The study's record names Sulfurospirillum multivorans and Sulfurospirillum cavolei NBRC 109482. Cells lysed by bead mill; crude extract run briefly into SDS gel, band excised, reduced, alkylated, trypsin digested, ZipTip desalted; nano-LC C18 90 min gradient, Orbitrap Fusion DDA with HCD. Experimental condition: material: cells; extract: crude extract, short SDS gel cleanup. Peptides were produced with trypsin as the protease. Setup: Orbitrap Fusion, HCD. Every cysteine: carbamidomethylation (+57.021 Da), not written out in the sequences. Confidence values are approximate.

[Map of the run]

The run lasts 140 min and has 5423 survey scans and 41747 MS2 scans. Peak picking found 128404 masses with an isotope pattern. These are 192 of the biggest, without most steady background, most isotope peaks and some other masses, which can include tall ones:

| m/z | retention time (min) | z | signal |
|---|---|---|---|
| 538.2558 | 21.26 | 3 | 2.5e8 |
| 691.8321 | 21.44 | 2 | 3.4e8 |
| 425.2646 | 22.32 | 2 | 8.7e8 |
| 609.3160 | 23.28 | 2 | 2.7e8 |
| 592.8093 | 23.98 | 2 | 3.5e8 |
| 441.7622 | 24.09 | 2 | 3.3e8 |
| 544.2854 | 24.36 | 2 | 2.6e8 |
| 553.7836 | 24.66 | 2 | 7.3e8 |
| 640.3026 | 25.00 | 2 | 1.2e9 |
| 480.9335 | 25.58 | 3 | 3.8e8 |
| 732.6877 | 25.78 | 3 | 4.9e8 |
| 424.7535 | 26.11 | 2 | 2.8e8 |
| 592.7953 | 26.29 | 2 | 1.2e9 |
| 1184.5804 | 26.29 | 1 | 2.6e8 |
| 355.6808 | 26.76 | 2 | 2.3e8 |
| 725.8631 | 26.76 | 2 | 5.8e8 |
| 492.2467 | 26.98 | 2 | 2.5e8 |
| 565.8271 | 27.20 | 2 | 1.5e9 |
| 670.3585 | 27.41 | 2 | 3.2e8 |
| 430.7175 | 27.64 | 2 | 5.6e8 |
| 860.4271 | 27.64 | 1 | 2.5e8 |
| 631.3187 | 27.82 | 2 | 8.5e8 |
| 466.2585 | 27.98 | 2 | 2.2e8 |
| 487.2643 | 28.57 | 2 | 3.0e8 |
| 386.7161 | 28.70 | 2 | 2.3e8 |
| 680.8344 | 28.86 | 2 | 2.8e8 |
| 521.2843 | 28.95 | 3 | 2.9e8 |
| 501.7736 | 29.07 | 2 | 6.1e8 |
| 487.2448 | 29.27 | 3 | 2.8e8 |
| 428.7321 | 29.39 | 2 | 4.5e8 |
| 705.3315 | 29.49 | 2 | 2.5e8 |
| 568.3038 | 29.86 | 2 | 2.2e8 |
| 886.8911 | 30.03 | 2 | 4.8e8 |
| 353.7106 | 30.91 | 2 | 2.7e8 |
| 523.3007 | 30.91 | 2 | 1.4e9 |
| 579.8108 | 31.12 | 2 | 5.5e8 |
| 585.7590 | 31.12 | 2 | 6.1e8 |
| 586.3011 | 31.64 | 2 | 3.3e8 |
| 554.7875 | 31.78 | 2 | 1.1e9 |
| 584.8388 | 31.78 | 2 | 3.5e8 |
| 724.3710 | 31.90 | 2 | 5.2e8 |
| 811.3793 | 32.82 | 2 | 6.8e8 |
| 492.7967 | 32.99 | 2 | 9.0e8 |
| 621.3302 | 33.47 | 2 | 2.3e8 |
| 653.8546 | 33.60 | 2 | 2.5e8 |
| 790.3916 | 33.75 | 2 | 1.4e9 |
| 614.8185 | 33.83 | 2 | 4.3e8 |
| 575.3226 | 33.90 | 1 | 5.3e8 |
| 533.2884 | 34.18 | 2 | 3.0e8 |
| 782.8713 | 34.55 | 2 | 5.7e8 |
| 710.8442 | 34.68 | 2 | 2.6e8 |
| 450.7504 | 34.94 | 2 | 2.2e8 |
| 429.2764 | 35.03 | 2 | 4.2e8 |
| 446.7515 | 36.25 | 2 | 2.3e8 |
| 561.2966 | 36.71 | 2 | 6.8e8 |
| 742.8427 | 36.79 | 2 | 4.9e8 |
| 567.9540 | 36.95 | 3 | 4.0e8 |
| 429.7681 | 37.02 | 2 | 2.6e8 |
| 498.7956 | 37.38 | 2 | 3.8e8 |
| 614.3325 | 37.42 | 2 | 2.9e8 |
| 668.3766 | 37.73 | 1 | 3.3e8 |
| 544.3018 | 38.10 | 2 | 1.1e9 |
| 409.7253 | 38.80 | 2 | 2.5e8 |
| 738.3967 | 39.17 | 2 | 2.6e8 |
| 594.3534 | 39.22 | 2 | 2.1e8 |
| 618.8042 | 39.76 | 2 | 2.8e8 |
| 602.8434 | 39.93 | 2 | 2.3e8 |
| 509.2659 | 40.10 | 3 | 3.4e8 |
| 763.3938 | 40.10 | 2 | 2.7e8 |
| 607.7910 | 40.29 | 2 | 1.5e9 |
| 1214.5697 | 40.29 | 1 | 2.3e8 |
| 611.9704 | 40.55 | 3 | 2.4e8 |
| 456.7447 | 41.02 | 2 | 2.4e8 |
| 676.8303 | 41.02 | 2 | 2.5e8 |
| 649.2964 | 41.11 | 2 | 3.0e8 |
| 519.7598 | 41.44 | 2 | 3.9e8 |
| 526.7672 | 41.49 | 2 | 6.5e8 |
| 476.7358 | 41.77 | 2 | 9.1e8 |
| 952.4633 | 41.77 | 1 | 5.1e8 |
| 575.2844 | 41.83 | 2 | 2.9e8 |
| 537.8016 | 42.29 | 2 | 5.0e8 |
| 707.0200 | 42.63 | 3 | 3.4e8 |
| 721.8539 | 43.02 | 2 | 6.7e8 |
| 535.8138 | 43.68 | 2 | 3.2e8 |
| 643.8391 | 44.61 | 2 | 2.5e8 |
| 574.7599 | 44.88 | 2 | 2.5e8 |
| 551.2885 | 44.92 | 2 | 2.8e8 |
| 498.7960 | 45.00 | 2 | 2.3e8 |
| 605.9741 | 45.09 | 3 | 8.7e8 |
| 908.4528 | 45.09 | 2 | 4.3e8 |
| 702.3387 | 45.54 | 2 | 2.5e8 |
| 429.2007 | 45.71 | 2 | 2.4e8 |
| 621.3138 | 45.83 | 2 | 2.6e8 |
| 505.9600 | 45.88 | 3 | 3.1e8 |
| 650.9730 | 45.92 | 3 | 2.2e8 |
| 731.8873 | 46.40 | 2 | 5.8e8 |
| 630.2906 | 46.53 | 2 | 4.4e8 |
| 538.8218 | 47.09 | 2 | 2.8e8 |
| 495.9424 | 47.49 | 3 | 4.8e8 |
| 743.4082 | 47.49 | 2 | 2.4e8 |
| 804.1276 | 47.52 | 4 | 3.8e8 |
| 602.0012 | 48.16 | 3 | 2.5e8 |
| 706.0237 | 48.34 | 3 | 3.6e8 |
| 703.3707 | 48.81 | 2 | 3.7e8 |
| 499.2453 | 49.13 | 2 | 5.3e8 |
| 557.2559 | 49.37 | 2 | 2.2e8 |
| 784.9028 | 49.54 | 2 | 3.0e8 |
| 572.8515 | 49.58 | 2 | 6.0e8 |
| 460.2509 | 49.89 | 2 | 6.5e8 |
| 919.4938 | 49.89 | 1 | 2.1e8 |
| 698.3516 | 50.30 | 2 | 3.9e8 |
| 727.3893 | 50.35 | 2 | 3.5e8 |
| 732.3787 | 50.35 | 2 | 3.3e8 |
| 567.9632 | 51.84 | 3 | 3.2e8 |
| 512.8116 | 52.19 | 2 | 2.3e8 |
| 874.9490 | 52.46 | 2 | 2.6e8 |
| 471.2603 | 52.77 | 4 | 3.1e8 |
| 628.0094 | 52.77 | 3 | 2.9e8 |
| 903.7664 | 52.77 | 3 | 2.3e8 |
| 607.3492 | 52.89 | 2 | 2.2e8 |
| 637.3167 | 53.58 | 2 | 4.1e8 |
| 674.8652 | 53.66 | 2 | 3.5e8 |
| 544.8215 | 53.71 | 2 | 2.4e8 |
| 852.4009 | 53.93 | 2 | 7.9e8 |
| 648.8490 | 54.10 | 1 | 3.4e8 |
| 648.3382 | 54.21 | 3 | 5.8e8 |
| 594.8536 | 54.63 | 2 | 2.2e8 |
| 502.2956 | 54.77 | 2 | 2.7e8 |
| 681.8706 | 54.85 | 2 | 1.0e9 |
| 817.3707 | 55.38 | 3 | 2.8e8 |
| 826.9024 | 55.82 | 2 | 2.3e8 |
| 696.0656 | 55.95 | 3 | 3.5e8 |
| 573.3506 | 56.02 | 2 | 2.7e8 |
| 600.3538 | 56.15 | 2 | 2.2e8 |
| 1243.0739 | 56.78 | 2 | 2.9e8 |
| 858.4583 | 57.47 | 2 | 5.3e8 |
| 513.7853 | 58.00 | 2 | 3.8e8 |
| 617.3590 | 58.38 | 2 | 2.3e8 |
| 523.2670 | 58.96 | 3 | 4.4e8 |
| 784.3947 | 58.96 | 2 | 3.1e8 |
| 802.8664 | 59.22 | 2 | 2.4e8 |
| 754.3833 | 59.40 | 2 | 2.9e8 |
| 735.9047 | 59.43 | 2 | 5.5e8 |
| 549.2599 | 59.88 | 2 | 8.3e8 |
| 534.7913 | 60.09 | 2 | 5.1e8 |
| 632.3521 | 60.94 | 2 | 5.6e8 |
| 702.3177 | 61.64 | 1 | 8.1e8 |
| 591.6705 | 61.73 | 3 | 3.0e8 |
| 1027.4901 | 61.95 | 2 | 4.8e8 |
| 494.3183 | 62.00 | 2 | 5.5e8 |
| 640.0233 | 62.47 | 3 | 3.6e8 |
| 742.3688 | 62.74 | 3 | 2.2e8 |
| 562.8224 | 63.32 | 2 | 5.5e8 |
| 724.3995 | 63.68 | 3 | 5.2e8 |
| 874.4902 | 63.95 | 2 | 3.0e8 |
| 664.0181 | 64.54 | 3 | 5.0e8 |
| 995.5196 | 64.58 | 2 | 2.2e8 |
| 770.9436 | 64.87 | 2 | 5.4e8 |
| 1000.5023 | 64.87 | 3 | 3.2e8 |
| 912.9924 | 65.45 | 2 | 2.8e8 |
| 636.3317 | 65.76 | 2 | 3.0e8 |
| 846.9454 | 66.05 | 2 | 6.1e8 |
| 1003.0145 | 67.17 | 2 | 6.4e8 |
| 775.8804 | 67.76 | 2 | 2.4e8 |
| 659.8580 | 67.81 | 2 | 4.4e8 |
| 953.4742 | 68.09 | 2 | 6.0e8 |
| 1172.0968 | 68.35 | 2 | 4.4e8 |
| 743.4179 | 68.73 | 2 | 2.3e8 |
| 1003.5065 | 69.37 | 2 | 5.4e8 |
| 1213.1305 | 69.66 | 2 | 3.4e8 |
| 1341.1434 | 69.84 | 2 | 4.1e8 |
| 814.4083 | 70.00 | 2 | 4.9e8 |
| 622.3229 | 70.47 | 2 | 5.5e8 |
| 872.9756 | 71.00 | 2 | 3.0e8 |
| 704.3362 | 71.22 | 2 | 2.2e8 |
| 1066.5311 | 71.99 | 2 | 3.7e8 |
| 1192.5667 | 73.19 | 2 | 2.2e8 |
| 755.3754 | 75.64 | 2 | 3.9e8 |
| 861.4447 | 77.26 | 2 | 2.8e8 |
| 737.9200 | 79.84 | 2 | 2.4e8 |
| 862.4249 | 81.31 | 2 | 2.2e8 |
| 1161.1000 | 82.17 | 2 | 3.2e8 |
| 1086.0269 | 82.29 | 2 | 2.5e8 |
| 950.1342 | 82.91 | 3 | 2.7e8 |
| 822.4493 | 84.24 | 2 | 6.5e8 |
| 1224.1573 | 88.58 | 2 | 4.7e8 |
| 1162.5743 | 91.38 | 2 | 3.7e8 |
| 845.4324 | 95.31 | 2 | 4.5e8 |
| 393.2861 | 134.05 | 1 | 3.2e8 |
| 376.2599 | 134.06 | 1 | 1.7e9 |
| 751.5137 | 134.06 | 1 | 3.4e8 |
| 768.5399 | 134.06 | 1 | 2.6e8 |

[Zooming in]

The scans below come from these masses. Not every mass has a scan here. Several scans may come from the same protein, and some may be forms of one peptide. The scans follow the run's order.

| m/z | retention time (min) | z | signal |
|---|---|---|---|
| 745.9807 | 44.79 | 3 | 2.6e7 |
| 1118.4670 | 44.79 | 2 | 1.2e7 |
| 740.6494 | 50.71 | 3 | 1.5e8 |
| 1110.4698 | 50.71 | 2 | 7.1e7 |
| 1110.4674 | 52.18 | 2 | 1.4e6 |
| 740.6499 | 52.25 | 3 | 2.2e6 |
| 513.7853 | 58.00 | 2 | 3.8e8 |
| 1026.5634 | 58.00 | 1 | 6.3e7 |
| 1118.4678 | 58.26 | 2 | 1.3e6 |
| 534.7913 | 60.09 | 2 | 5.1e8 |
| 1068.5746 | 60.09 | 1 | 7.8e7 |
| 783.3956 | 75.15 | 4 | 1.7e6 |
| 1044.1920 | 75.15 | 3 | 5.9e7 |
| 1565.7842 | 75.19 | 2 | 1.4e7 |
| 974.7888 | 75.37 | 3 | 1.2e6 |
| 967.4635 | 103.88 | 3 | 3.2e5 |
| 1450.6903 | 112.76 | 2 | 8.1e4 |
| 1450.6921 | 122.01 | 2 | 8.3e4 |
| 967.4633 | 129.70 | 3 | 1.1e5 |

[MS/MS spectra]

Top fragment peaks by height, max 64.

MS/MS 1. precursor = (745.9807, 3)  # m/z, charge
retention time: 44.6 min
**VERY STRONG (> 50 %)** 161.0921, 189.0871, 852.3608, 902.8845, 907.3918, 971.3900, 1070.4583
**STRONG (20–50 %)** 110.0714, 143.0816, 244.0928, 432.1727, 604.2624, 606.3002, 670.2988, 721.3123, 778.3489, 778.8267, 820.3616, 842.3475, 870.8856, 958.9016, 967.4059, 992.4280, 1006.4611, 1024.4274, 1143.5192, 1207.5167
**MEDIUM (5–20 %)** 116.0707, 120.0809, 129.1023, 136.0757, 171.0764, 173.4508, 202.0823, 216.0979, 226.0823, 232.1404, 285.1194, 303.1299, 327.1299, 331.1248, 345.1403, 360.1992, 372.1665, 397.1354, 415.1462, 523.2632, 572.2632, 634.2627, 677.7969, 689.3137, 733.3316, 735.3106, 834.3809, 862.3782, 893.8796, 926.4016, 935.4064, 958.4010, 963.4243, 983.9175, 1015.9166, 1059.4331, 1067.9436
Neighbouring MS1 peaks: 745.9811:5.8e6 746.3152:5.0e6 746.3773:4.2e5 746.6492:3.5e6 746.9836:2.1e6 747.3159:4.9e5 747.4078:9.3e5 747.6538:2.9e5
Annotation: y2+ +GR 232.1404; y3+ +Q 360.1992; y4+ +Y 523.2632; y5+ +M[Oxidation] 670.2988; y7+ +GD 842.3475; y8+ +E 971.3900; y9+ +V 1070.4583; y10+ +H 1207.5167; y10++ 604.2624; y11++ +F 677.7969; y12++ +S 721.3123; y13++ +D 778.8267; y14++ +F 852.3608; y15++ +T 902.8845; y16++ +E 967.4059; y17++ +N 1024.4274; y18++ +S 1067.9436; b2+ +TS 189.0871; b3+ +N 303.1299; b4+ +E 432.1727; y5-CH4SO+ 606.3002; y7-CH4SO+ 778.3489; y8-CH4SO+ 907.3918; y9-CH4SO+ 1006.4611; y10-CH4SO+ 1143.5192; y10-CH4SO++ 572.2632; y12-CH4SO++ 689.3137; y14-CH4SO++ 820.3616; y15-CH4SO++ 870.8856; y15-H2O++ 893.8796; y16-CH4SO++ 935.4064; y16-H2O++ 958.4010; y16-NH3++ 958.9016; y17-CH4SO++ 992.4280; y17-NH3++ 1015.9166; y18-NH3++ 1059.4331; b2-H2O+ 171.0764; b3-H2O+ 285.1194; b4-NH3+ 415.1462; a2+ 161.0921; int SN 202.0823; int NE-CO 216.0979; int NE-H2O 226.0823; int NE 244.0928; int NET-H2O 327.1299; int SNE 331.1248; int NET 345.1403; int SFH 372.1665; imm H 110.0714; imm F 120.0809; imm Y 136.0757
Proposed peptide: TSNETFDSFHVEGDM[Oxidation]YQGR (99%)

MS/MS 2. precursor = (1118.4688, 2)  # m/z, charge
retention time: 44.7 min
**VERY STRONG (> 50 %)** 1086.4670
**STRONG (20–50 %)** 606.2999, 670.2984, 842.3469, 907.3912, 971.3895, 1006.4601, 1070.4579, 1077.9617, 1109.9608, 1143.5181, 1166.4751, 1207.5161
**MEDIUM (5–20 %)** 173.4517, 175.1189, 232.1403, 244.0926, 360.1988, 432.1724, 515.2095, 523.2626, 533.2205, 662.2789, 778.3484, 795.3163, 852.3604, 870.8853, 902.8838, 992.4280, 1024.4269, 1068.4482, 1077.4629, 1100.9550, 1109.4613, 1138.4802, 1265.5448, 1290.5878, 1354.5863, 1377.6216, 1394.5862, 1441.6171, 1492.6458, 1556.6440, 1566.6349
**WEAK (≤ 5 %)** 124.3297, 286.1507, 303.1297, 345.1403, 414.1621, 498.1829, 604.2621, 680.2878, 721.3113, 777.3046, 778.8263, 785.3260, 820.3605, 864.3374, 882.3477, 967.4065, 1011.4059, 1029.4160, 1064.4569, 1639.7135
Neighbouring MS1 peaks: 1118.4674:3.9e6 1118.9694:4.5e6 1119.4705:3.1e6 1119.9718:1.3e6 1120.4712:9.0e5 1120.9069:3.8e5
The same neutral mass as scan 1, in a different charge state and at about the same time. Recurring here: scan 1's y10+, y10++, y12++, y13++, y14++, y15++, y16++ and y17++.
Annotation: y1+ +R 175.1189; y2+ +G 232.1403; y3+ +Q 360.1988; y4+ +Y 523.2626; y5+ +M[Oxidation] 670.2984; y6+ +D 785.3260; y7+ +G 842.3469; y8+ +E 971.3895; y9+ +V 1070.4579; y10+ +H 1207.5161; y10++ 604.2621; y11+ +F 1354.5863; y12+ +S 1441.6171; y12++ 721.3113; y13+ +D 1556.6440; y13++ 778.8263; y14++ +F 852.3604; y15++ +T 902.8838; y16++ +E 967.4065; y17++ +N 1024.4269; b3+ +TSN 303.1297; b4+ +E 432.1724; b5+ +T 533.2205; b6+ +F 680.2878; b7+ +D 795.3163; b8+ +S 882.3477; b9+ +F 1029.4160; b10+ +H 1166.4751; b11+ +V 1265.5448; b12+ +E 1394.5862; b14+ +GD 1566.6349; y5-CH4SO+ 606.2999; y7-CH4SO+ 778.3484; y8-CH4SO+ 907.3912; y9-CH4SO+ 1006.4601; y10-CH4SO+ 1143.5181; y11-CH4SO+ 1290.5878; y12-CH4SO+ 1377.6216; y13-CH4SO+ 1492.6458; y14-CH4SO+ 1639.7135; y14-CH4SO++ 820.3605; y15-CH4SO++ 870.8853; y17-CH4SO++ 992.4280; b4-H2O+ 414.1621; b5-H2O+ 515.2095; b6-H2O+ 662.2789; b7-H2O+ 777.3046; b8-H2O+ 864.3374; b9-H2O+ 1011.4059; a10+ 1138.4802; p-CH4SO++ 1086.4670; p-H2O++ 1109.4613; p-NH3++ 1109.9608; int NE 244.0926; int NET 345.1403
Proposed peptide: TSNETFDSFHVEGDM[Oxidation]YQGR (99%)

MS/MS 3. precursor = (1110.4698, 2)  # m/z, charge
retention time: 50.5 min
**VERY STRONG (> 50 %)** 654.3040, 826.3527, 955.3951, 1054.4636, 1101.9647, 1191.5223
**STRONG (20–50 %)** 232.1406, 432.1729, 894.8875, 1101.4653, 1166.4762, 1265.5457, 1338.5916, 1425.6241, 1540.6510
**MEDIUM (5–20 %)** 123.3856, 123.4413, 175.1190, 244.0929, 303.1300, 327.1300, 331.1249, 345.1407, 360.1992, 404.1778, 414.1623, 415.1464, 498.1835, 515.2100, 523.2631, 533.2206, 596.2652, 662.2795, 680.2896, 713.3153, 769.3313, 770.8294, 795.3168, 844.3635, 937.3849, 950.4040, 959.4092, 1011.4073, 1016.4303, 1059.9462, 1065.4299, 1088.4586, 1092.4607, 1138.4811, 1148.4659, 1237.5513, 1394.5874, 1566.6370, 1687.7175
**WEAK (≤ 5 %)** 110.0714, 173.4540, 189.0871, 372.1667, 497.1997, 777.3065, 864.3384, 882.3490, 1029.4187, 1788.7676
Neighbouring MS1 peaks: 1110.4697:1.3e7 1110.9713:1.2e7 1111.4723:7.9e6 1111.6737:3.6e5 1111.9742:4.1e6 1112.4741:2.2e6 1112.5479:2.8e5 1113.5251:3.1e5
Against scan 1, the neutral mass is about 16.00 Da lighter. Recurring here: that scan's b2+, b3+, b4+, y2+, y3+ and y4+. Shifted by that mass: scan 1's y5+ to 654.3040, y7+ to 826.3527, y8+ to 955.3951, y9+ to 1054.4636, y10+ to 1191.5223.
Annotation: y1+ +R 175.1190; y2+ +G 232.1406; y3+ +Q 360.1992; y4+ +Y 523.2631; y5+ +M 654.3040; y6+ +D 769.3313; y7+ +G 826.3527; y8+ +E 955.3951; y9+ +V 1054.4636; y10+ +H 1191.5223; y10++ 596.2652; y11+ +F 1338.5916; y12+ +S 1425.6241; y12++ 713.3153; y13+ +D 1540.6510; y13++ 770.8294; y14+ +F 1687.7175; y14++ 844.3635; y15+ +T 1788.7676; y15++ 894.8875; y16++ +E 959.4092; y17++ +N 1016.4303; y18++ +S 1059.9462; b2+ +TS 189.0871; b3+ +N 303.1300; b4+ +E 432.1729; b5+ +T 533.2206; b6+ +F 680.2896; b7+ +D 795.3168; b8+ +S 882.3490; b9+ +F 1029.4187; b10+ +H 1166.4762; b11+ +V 1265.5457; b12+ +E 1394.5874; b14+ +GD 1566.6370; y8-H2O+ 937.3849; y16-H2O++ 950.4040; b4-H2O+ 414.1623; b4-NH3+ 415.1464; b5-H2O+ 515.2100; b6-H2O+ 662.2795; b7-H2O+ 777.3065; b8-H2O+ 864.3384; b9-H2O+ 1011.4073; b10-H2O+ 1148.4659; a4+ 404.1778; a10+ 1138.4811; a11+ 1237.5513; p-H2O++ 1101.4653; p-NH3++ 1101.9647; int NE 244.0929; int NET-H2O 327.1300; int SNE 331.1249; int NET 345.1407; int SFH 372.1667; imm H 110.0714
Proposed peptide: TSNETFDSFHVEGDMYQGR (99%)

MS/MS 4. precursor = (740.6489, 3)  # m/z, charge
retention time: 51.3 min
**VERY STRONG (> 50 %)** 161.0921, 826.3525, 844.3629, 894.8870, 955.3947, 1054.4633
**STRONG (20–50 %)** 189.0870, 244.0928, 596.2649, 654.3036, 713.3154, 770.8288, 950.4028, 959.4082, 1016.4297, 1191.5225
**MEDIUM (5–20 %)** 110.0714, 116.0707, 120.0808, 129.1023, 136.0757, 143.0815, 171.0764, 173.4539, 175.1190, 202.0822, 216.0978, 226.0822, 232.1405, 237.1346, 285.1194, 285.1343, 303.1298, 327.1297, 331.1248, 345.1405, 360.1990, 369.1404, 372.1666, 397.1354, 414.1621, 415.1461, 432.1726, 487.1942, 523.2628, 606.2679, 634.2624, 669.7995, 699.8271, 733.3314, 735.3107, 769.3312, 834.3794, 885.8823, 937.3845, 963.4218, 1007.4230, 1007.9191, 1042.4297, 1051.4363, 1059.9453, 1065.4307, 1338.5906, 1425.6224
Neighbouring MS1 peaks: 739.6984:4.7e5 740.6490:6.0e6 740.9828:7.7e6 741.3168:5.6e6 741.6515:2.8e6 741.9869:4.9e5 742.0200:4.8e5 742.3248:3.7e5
The same neutral mass as scan 3, at another charge. Recurring here: that scan's y12+, y12++, y13++, y14++, y15++, y16++, y17++ and y18++.
Annotation: y1+ +R 175.1190; y2+ +G 232.1405; y3+ +Q 360.1990; y4+ +Y 523.2628; y5+ +M 654.3036; y6+ +D 769.3312; y7+ +G 826.3525; y8+ +E 955.3947; y9+ +V 1054.4633; y10+ +H 1191.5225; y10++ 596.2649; y11+ +F 1338.5906; y11++ 669.7995; y12+ +S 1425.6224; y12++ 713.3154; y13++ +D 770.8288; y14++ +F 844.3629; y15++ +T 894.8870; y16++ +E 959.4082; y17++ +N 1016.4297; y18++ +S 1059.9453; b2+ +TS 189.0870; b3+ +N 303.1298; b4+ +E 432.1726; y8-H2O+ 937.3845; y15-H2O++ 885.8823; y16-H2O++ 950.4028; y17-H2O++ 1007.4230; y17-NH3++ 1007.9191; y18-NH3++ 1051.4363; b2-H2O+ 171.0764; b3-H2O+ 285.1194; b4-H2O+ 414.1621; b4-NH3+ 415.1461; a2+ 161.0921; int SN 202.0822; int NE-CO 216.0978; int NE-H2O 226.0822; int HV 237.1346; int NE 244.0928; int FH 285.1343; int NET-H2O 327.1297; int SNE 331.1248; int NET 345.1405; int SFH 372.1666; int DSFH 487.1942; imm H 110.0714; imm F 120.0808; imm Y 136.0757
Proposed peptide: TSNETFDSFHVEGDMYQGR (99%)

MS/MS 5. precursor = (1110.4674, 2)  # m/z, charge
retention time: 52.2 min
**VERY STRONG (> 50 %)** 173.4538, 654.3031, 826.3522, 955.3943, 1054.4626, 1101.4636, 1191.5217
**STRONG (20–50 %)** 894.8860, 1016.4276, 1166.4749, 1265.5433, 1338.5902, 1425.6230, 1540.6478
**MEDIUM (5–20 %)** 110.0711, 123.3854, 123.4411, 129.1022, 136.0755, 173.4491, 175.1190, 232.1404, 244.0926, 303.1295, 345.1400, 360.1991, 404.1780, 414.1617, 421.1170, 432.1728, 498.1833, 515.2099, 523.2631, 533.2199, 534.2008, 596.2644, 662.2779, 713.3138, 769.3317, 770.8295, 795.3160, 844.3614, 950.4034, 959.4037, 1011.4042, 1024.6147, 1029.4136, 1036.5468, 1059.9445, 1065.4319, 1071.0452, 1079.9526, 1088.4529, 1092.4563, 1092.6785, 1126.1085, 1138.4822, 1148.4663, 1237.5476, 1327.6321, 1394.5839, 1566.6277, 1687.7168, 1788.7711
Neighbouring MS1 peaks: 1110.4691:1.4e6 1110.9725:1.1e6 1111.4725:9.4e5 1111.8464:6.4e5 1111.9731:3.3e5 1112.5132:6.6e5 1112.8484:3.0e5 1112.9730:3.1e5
Same neutral mass as scan 4, at another charge. Recurring here: that scan's y12+, y12++, y13++, y14++, y15++, y16++, y17++ and y18++.
Annotation: y1+ +R 175.1190; y2+ +G 232.1404; y3+ +Q 360.1991; y4+ +Y 523.2631; y5+ +M 654.3031; y6+ +D 769.3317; y7+ +G 826.3522; y8+ +E 955.3943; y9+ +V 1054.4626; y10+ +H 1191.5217; y10++ 596.2644; y11+ +F 1338.5902; y12+ +S 1425.6230; y12++ 713.3138; y13+ +D 1540.6478; y13++ 770.8295; y14+ +F 1687.7168; y14++ 844.3614; y15+ +T 1788.7711; y15++ 894.8860; y16++ +E 959.4037; y17++ +N 1016.4276; y18++ +S 1059.9445; b3+ +TSN 303.1295; b4+ +E 432.1728; b5+ +T 533.2199; b7+ +FD 795.3160; b9+ +SF 1029.4136; b10+ +H 1166.4749; b11+ +V 1265.5433; b12+ +E 1394.5839; b14+ +GD 1566.6277; y16-H2O++ 950.4034; b4-H2O+ 414.1617; b5-H2O+ 515.2099; b6-H2O+ 662.2779; b9-H2O+ 1011.4042; b10-H2O+ 1148.4663; a4+ 404.1780; a10+ 1138.4822; a11+ 1237.5476; p-H2O++ 1101.4636; int NE 244.0926; int NET 345.1400; imm H 110.0711; imm Y 136.0755
Proposed peptide: TSNETFDSFHVEGDMYQGR (99%)

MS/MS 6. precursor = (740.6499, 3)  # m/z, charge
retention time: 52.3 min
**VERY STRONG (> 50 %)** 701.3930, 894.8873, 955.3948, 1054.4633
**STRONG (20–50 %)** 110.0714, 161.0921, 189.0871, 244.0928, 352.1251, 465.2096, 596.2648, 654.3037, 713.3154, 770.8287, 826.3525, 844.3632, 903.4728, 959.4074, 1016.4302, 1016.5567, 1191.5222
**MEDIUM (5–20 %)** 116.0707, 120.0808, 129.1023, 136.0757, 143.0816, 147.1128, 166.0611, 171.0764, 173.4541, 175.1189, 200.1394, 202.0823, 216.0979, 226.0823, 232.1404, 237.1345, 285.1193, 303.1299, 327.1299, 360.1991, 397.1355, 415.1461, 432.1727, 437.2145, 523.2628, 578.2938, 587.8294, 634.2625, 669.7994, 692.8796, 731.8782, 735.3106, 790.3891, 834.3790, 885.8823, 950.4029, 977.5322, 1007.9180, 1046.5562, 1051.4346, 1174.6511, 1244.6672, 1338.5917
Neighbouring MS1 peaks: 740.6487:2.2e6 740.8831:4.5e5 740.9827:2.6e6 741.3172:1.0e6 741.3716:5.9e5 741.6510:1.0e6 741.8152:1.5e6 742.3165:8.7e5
The same neutral mass as scan 3, in a different charge state, but 2 min later. Recurring here: scan 3's y10++, y11+, y12++, y13++, y14++, y15++, y16++ and y17++.
Annotation: y1+ +R 175.1189; y2+ +G 232.1404; y3+ +Q 360.1991; y4+ +Y 523.2628; y5+ +M 654.3037; y7+ +GD 826.3525; y8+ +E 955.3948; y9+ +V 1054.4633; y10+ +H 1191.5222; y10++ 596.2648; y11+ +F 1338.5917; y11++ 669.7994; y12++ +S 713.3154; y13++ +D 770.8287; y14++ +F 844.3632; y15++ +T 894.8873; y16++ +E 959.4074; y17++ +N 1016.4302; b2+ +TS 189.0871; b3+ +N 303.1299; b4+ +E 432.1727; y15-H2O++ 885.8823; y16-H2O++ 950.4029; y17-NH3++ 1007.9180; y18-NH3++ 1051.4346; b2-H2O+ 171.0764; b3-H2O+ 285.1193; b4-NH3+ 415.1461; a2+ 161.0921; int SN 202.0823; int NE-CO 216.0979; int NE-H2O 226.0823; int HV 237.1345; int NE 244.0928; imm H 110.0714; imm F 120.0808; imm Y 136.0757
Proposed peptide: TSNETFDSFHVEGDMYQGR (99%)

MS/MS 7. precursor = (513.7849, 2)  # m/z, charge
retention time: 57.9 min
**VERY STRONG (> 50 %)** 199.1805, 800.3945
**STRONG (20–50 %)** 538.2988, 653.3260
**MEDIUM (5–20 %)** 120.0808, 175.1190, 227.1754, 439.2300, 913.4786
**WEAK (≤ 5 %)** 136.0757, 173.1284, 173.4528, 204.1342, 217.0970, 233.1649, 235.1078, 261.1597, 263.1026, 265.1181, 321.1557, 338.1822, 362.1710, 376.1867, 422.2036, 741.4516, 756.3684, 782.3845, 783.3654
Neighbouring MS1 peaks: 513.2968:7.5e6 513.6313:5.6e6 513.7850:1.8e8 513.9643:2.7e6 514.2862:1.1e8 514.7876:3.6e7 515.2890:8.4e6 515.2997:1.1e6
Annotation: y1+ +R 175.1190; y2+ +Y 338.1822; y3+ +T 439.2300; y4+ +V 538.2988; y5+ +D 653.3260; y6+ +F 800.3945; y7+ +L 913.4786; b2+ +LL 227.1754; y2-NH3+ 321.1557; y3-NH3+ 422.2036; y6-H2O+ 782.3845; y6-NH3+ 783.3654; a2+ 199.1805; int LF-CO 233.1649; int FD-CO 235.1078; int LF 261.1597; int FD 263.1026; int TY 265.1181; int FDV 362.1710; int LFD 376.1867; imm F 120.0808; imm Y 136.0757
Proposed peptide: LLFDVTYR (99%)

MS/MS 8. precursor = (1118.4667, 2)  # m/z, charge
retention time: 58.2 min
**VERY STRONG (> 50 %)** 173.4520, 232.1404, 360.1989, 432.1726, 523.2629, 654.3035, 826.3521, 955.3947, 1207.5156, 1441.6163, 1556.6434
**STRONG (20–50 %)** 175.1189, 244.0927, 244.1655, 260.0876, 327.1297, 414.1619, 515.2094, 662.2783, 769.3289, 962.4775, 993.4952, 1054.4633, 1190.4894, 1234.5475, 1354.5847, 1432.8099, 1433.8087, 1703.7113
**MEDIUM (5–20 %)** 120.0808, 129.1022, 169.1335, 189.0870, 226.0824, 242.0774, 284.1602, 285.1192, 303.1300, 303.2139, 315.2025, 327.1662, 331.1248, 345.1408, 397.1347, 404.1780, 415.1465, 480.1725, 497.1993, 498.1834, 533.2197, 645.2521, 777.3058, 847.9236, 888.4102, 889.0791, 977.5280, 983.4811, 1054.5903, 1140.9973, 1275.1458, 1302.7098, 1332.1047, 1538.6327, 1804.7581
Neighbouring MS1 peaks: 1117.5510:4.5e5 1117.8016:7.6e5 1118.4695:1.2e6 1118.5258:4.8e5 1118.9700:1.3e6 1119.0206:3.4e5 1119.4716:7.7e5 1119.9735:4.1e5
The same neutral mass as scan 1, at another charge, but 14 min later. A modification may sit on another residue here, which would move the fragments between the two sites. The peaks in common include scan 1's b2+, b3+, b4+, y2+, y3+, y4+ and y10+.
Annotation: y1+ +R 175.1189; y2+ +G 232.1404; y3+ +Q 360.1989; y4+ +Y 523.2629; y5+ +M 654.3035; y6+ +D 769.3289; y7+ +G 826.3521; y8+ +E 955.3947; y9+ +V 1054.4633; y10+ +H[Oxidation] 1207.5156; y11+ +F 1354.5847; y12+ +S 1441.6163; y13+ +D 1556.6434; y14+ +F 1703.7113; y15+ +T 1804.7581; b2+ +TS 189.0870; b3+ +N 303.1300; b4+ +E 432.1726; b5+ +T 533.2197; y10-NH3+ 1190.4894; y13-H2O+ 1538.6327; b3-H2O+ 285.1192; b4-H2O+ 414.1619; b4-NH3+ 415.1465; b5-H2O+ 515.2094; b6-H2O+ 662.2783; b7-H2O+ 777.3058; a4+ 404.1780; int NE-H2O 226.0824; int NE 244.0927; int NET-H2O 327.1297; int SNE 331.1248; int NET 345.1408; int FDSF 497.1993; imm F 120.0808
Proposed peptide: TSNETFDSFH[Oxidation]VEGDMYQGR (99%)

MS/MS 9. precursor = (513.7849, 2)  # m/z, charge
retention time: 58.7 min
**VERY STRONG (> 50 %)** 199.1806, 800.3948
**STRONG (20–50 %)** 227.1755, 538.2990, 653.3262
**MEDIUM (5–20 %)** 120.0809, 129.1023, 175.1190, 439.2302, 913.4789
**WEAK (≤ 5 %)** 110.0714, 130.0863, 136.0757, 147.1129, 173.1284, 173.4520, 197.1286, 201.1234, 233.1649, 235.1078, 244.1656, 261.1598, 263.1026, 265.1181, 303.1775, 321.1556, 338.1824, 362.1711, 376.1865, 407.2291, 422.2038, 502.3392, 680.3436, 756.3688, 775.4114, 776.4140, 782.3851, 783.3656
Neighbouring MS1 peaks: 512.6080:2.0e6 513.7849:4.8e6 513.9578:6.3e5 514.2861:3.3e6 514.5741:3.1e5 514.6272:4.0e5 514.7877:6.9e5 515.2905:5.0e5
Same precursor as scan 7. Shared peaks include scan 7's b2+, y1+, y2+, y3+, y4+, y5+, y6+ and y7+.
Annotation: y1+ +R 175.1190; y2+ +Y 338.1824; y3+ +T 439.2302; y4+ +V 538.2990; y5+ +D 653.3262; y6+ +F 800.3948; y7+ +L 913.4789; b2+ +LL 227.1755; y2-NH3+ 321.1556; y3-NH3+ 422.2038; y6-H2O+ 782.3851; y6-NH3+ 783.3656; a2+ 199.1806; int VT-CO 173.1284; int VT 201.1234; int LF-CO 233.1649; int FD-CO 235.1078; int LF 261.1598; int FD 263.1026; int TY 265.1181; int FDV 362.1711; int LFD 376.1865; imm F 120.0809; imm Y 136.0757
Proposed peptide: LLFDVTYR (99%)

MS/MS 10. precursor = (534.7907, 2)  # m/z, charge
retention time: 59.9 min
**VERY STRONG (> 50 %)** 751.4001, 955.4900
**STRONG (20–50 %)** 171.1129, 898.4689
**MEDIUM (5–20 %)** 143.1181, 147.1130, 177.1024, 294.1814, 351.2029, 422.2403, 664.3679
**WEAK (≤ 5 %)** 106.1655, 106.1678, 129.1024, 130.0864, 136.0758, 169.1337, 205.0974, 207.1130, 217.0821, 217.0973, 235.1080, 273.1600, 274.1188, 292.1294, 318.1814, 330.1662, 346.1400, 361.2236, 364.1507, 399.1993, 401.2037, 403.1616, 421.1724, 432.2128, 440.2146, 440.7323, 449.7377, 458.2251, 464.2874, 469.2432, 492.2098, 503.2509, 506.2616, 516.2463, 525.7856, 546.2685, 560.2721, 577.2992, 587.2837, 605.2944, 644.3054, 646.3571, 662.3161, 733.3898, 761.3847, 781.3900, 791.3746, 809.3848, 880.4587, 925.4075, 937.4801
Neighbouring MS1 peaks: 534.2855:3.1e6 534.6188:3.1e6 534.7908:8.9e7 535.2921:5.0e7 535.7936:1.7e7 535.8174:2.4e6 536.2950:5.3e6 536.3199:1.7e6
Annotation: y1+ +K 147.1130; y2+ +F 294.1814; y3+ +G 351.2029; y4+ +A 422.2403; y6+ +EL 664.3679; y7+ +S 751.4001; y8+ +F 898.4689; y8++ 449.7377; y9+ +G 955.4900; b2+ +IG 171.1129; b3+ +F 318.1814; y1-H2O+ 129.1024; y1-NH3+ 130.0864; y6-H2O+ 646.3571; y7-H2O+ 733.3898; y8-H2O+ 880.4587; y8-H2O++ 440.7323; y9-H2O+ 937.4801; y9-H2O++ 469.2432; b5-H2O+ 516.2463; a2+ 143.1181; p-H2O++ 525.7856; int GF-CO 177.1024; int GF 205.0974; int FS-CO 207.1130; int SE 217.0821; int FS-H2O 217.0973; int FS 235.1080; int GFS-H2O 274.1188; int GFS 292.1294; int SEL 330.1662; int FSE-H2O 346.1400; int FSE 364.1507; int SELA 401.2037; int GFSE 421.1724
Proposed peptide: IGFSELAGFK (99%)
Apparently also in the isolation window: IPVGPLVDTYFHDK (3+, m/z 534.28): y3+ 399.1993; b5+ 464.2874; y4+ 546.2685; y7+ 925.4075

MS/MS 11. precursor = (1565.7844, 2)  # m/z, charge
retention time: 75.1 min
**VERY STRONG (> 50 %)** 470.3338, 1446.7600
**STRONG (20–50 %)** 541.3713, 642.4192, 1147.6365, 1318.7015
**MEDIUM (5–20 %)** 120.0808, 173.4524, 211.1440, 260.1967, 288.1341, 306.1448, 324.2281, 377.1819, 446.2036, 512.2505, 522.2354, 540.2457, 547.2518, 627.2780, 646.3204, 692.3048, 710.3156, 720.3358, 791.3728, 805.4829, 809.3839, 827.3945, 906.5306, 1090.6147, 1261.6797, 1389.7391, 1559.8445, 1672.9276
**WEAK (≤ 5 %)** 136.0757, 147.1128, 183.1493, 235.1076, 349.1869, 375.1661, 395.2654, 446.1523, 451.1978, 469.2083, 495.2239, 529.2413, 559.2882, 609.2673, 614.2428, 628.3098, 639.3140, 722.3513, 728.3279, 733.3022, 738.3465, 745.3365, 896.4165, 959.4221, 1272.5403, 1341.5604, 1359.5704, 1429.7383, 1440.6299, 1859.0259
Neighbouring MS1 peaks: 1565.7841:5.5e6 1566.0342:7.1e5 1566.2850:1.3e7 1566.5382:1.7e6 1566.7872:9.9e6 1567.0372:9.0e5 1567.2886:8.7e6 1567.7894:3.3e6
Annotation: y1+ +K 147.1128; y2+ +I 260.1967; y4+ +PL 470.3338; y5+ +A 541.3713; y6+ +T 642.4192; y7+ +Y 805.4829; y8+ +T 906.5306; y10+ +PS 1090.6147; y11+ +G 1147.6365; y12+ +N 1261.6797; y13+ +G 1318.7015; y14+ +A 1389.7391; y15+ +G 1446.7600; y16+ +L 1559.8445; y17+ +L 1672.9276; y19+ +SV 1859.0259; b3+ +ASF 306.1448; b4+ +A 377.1819; b5+ +Y 540.2457; b6+ +S 627.2780; b7+ +T 728.3279; b8+ +V 827.3945; b12+ 1272.5403; b13+ +S 1359.5704; y15-NH3+ 1429.7383; b3-H2O+ 288.1341; b5-H2O+ 522.2354; b6-H2O+ 609.2673; b7-H2O+ 710.3156; b8-H2O+ 809.3839; b9-H2O+ 896.4165; b13-H2O+ 1341.5604; b14-H2O+ 1440.6299; a4+ 349.1869; a5+ 512.2505; int PL-CO 183.1493; int PL 211.1440; int SF 235.1076; int PLI 324.2281; int APLI 395.2654; int SDDQ 446.1523; int SFAY 469.2083; imm F 120.0808; imm Y 136.0757
Proposed peptide: ASFAYSTVSDDQSVLLGAGNGPSTYTAPLIK (99%)

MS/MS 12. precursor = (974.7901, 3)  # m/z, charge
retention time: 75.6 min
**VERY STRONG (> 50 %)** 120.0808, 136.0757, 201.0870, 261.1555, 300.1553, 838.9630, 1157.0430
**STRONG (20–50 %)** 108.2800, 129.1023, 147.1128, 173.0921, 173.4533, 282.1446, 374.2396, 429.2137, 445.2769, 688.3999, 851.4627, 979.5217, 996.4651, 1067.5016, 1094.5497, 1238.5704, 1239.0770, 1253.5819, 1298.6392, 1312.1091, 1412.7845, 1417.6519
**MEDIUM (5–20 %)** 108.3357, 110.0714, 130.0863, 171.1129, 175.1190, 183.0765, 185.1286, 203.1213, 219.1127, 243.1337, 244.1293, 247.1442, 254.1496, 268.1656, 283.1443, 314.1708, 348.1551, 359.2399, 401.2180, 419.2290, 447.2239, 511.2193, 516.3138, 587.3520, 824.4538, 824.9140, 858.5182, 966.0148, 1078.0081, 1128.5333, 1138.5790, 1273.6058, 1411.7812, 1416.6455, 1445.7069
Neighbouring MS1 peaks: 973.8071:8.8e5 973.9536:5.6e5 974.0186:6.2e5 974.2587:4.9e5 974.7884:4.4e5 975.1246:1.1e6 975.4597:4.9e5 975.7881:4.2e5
Annotation: -
Proposed peptide: no reliable match

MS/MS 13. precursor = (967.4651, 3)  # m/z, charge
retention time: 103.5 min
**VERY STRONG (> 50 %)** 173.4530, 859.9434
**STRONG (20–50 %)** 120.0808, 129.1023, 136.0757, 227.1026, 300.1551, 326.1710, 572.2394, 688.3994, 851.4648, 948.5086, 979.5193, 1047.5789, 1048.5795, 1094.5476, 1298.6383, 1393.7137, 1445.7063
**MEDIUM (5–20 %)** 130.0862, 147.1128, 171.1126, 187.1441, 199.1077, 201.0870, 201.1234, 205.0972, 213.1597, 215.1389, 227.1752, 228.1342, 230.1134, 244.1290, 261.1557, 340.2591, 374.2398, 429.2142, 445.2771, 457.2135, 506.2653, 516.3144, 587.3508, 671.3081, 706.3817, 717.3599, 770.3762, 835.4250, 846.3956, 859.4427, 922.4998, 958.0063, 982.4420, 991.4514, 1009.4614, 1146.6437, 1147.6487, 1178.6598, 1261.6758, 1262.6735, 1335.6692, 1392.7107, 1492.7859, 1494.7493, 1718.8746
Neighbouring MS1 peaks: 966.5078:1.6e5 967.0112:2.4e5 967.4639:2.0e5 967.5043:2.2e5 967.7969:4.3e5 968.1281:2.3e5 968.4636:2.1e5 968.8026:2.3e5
Annotation: y1+ +K 147.1128; y2+ +N 261.1557; y3+ +I 374.2398; y4+ +A 445.2771; y5+ +A 516.3144; y6+ +A 587.3508; y7+ +T 688.3994; y8+ +Y 851.4648; y9+ +A 922.4998; y10+ +G 979.5193; y11+ +D 1094.5476; y13+ +GF 1298.6383; y14+ +F 1445.7063; b2+ +EA 201.0870; b3+ +V 300.1551; y1-H2O+ 129.1023; y1-NH3+ 130.0862; y2-NH3+ 244.1290; b4-H2O+ 429.2142; b10-H2O+ 1009.4614; int TAG 230.1134; imm F 120.0808; imm Y 136.0757
Proposed peptide: EAVFYGTGTTAGSNVFGFDGAYTAAAINK (99%)
Apparently also in the isolation window: LTPEVMDVVLESIDLMK (2+, m/z 966.51): b2+ 215.1389; y4+ 506.2653; y6+ 706.3817; y7+ 835.4250; y8+ 948.5086; y9+ 1047.5789; y10+ 1146.6437; y11+ 1261.6758; y12+ 1392.7107

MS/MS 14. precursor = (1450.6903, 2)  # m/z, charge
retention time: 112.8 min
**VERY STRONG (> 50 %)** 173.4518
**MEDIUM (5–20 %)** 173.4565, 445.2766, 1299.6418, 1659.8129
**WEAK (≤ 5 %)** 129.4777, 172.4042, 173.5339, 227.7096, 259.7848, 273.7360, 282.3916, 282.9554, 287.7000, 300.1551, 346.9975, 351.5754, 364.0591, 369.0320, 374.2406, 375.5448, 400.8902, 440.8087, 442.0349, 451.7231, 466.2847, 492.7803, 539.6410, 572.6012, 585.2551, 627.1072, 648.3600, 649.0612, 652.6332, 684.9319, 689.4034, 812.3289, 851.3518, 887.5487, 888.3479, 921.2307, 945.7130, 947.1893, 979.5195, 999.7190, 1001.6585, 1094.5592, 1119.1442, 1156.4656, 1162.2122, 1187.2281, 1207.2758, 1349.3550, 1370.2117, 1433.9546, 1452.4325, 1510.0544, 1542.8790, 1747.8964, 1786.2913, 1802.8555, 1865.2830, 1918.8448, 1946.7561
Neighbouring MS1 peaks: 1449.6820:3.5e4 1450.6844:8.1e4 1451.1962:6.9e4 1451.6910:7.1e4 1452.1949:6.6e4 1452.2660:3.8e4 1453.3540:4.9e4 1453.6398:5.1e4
The same neutral mass as scan 13, in a different charge state, but 9 min later. The peaks in common include that scan's b3+, y3+, y4+ and y10+.
Annotation: y3+ +INK 374.2406; y4+ +A 445.2766; y10+ 979.5195; y18+ 1802.8555; b3+ +EAV 300.1551
Proposed peptide: EAVFYGTGTTAGSNVFGFDGAYTAAAINK (60%)

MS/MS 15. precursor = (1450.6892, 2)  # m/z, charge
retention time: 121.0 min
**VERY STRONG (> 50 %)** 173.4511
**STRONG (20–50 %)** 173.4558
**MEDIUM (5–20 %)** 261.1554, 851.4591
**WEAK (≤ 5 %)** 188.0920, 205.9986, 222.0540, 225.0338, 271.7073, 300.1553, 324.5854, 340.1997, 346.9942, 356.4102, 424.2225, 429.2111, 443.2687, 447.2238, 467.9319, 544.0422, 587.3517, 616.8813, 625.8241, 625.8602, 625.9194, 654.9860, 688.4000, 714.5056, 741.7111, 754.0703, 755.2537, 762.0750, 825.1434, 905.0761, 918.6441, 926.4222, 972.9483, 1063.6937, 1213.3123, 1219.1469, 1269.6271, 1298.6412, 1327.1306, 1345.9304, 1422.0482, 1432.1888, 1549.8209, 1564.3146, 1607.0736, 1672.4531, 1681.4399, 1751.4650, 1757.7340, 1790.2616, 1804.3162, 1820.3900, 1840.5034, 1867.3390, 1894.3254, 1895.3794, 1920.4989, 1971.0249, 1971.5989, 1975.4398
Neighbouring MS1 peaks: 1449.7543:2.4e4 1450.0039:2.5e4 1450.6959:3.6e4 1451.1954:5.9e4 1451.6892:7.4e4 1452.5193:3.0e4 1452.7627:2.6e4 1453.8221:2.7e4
Same neutral mass as scan 13, in a different charge state, but 17 min later. Recurring here: that scan's b3+, y2+, y6+, y7+, y8+ and y13+.
Annotation: y2+ +NK 261.1554; y6+ 587.3517; y7+ +T 688.4000; y8+ +Y 851.4591; y13+ 1298.6412; b3+ +EAV 300.1553; b4+ +F 447.2238; b9+ 926.4222; b4-H2O+ 429.2111
Proposed peptide: EAVFYGTGTTAGSNVFGFDGAYTAAAINK (90%)

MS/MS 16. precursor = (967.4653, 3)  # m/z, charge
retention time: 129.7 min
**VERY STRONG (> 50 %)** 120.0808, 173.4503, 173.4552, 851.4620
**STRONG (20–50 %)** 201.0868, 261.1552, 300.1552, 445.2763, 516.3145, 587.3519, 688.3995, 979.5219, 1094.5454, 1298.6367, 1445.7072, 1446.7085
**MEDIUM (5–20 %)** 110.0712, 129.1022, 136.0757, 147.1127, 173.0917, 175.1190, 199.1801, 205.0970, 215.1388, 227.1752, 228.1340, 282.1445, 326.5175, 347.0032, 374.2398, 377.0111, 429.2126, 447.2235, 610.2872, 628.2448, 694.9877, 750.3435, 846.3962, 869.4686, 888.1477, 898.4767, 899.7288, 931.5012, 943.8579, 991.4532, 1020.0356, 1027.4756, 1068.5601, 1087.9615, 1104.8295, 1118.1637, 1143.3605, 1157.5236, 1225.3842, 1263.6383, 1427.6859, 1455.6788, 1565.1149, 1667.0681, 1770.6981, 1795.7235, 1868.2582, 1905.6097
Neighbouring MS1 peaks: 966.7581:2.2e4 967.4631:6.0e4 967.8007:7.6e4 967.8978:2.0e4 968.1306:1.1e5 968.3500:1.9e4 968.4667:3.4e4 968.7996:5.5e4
The same precursor as scan 13, but 26 min later. Recurring here: scan 13's y5+, y6+, y7+, y8+, y10+, y11+, y13+ and y14+.
Annotation: y1+ +K 147.1127; y2+ +N 261.1552; y3+ +I 374.2398; y4+ +A 445.2763; y5+ +A 516.3145; y6+ +A 587.3519; y7+ +T 688.3995; y8+ +Y 851.4620; y10+ +GA 979.5219; y11+ +D 1094.5454; y13+ +GF 1298.6367; y14+ +F 1445.7072; b2+ +EA 201.0868; b3+ +V 300.1552; b4+ +F 447.2235; b5+ +Y 610.2872; b10+ 1027.4756; b15+ 1455.6788; y1-H2O+ 129.1022; y14-H2O+ 1427.6859; b3-H2O+ 282.1445; b4-H2O+ 429.2126; b7-H2O+ 750.3435; a2+ 173.0917; int FG 205.0970; int IN 228.1340; imm F 120.0808; imm Y 136.0757; y14+ iso1 1446.7085
Proposed peptide: EAVFYGTGTTAGSNVFGFDGAYTAAAINK (99%)

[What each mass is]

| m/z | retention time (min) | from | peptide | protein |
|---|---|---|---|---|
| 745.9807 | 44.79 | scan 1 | TSNETFDSFHVEGDM[Oxidation]YQGR | Outer membrane porin (A0AA86AMI0) |
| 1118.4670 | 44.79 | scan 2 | TSNETFDSFHVEGDM[Oxidation]YQGR | Outer membrane porin (A0AA86AMI0) |
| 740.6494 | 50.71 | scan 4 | TSNETFDSFHVEGDMYQGR | Outer membrane porin (A0AA86AMI0) |
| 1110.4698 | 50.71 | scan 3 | TSNETFDSFHVEGDMYQGR | Outer membrane porin (A0AA86AMI0) |
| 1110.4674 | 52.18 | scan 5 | TSNETFDSFHVEGDMYQGR | Outer membrane porin (A0AA86AMI0) |
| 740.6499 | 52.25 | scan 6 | TSNETFDSFHVEGDMYQGR | Outer membrane porin (A0AA86AMI0) |
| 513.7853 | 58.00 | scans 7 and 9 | LLFDVTYR | Outer membrane porin (A0AA86AMI0) |
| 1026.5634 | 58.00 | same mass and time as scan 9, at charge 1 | LLFDVTYR | Outer membrane porin (A0AA86AMI0) |
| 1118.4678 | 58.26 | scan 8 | TSNETFDSFH[Oxidation]VEGDMYQGR | Outer membrane porin (A0AA86AMI0) |
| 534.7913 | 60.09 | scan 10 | IGFSELAGFK | Outer membrane porin (A0AA86AMI0) |
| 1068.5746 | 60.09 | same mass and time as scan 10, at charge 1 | IGFSELAGFK | Outer membrane porin (A0AA86AMI0) |
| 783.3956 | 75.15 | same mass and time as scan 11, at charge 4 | ASFAYSTVSDDQSVLLGAGNGPSTYTAPLIK | Outer membrane porin (A0AA86AMI0) |
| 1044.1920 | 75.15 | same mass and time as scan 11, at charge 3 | ASFAYSTVSDDQSVLLGAGNGPSTYTAPLIK | Outer membrane porin (A0AA86AMI0) |
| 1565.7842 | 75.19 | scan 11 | ASFAYSTVSDDQSVLLGAGNGPSTYTAPLIK | Outer membrane porin (A0AA86AMI0) |
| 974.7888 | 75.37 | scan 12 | unassigned | - |
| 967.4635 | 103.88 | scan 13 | EAVFYGTGTTAGSNVFGFDGAYTAAAINK | Outer membrane porin (A0AA86AMI0) |
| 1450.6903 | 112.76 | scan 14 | EAVFYGTGTTAGSNVFGFDGAYTAAAINK (uncertain) | Outer membrane porin (A0AA86AMI0), if the peptide is right |
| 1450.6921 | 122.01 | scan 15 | EAVFYGTGTTAGSNVFGFDGAYTAAAINK | Outer membrane porin (A0AA86AMI0) |
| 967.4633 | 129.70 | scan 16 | EAVFYGTGTTAGSNVFGFDGAYTAAAINK | Outer membrane porin (A0AA86AMI0) |

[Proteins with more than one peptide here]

- Scans 1, 2, 3, 4, 5, 6, 7, 8, 9, 10, 11, 13, 15 and 16: 5 peptides of Outer membrane porin (SMUL_0926, A0AA86AMI0). These scans cover residues 199-227, 270-277 and 281-340 of its 448 residues. Scan 14 may belong here too.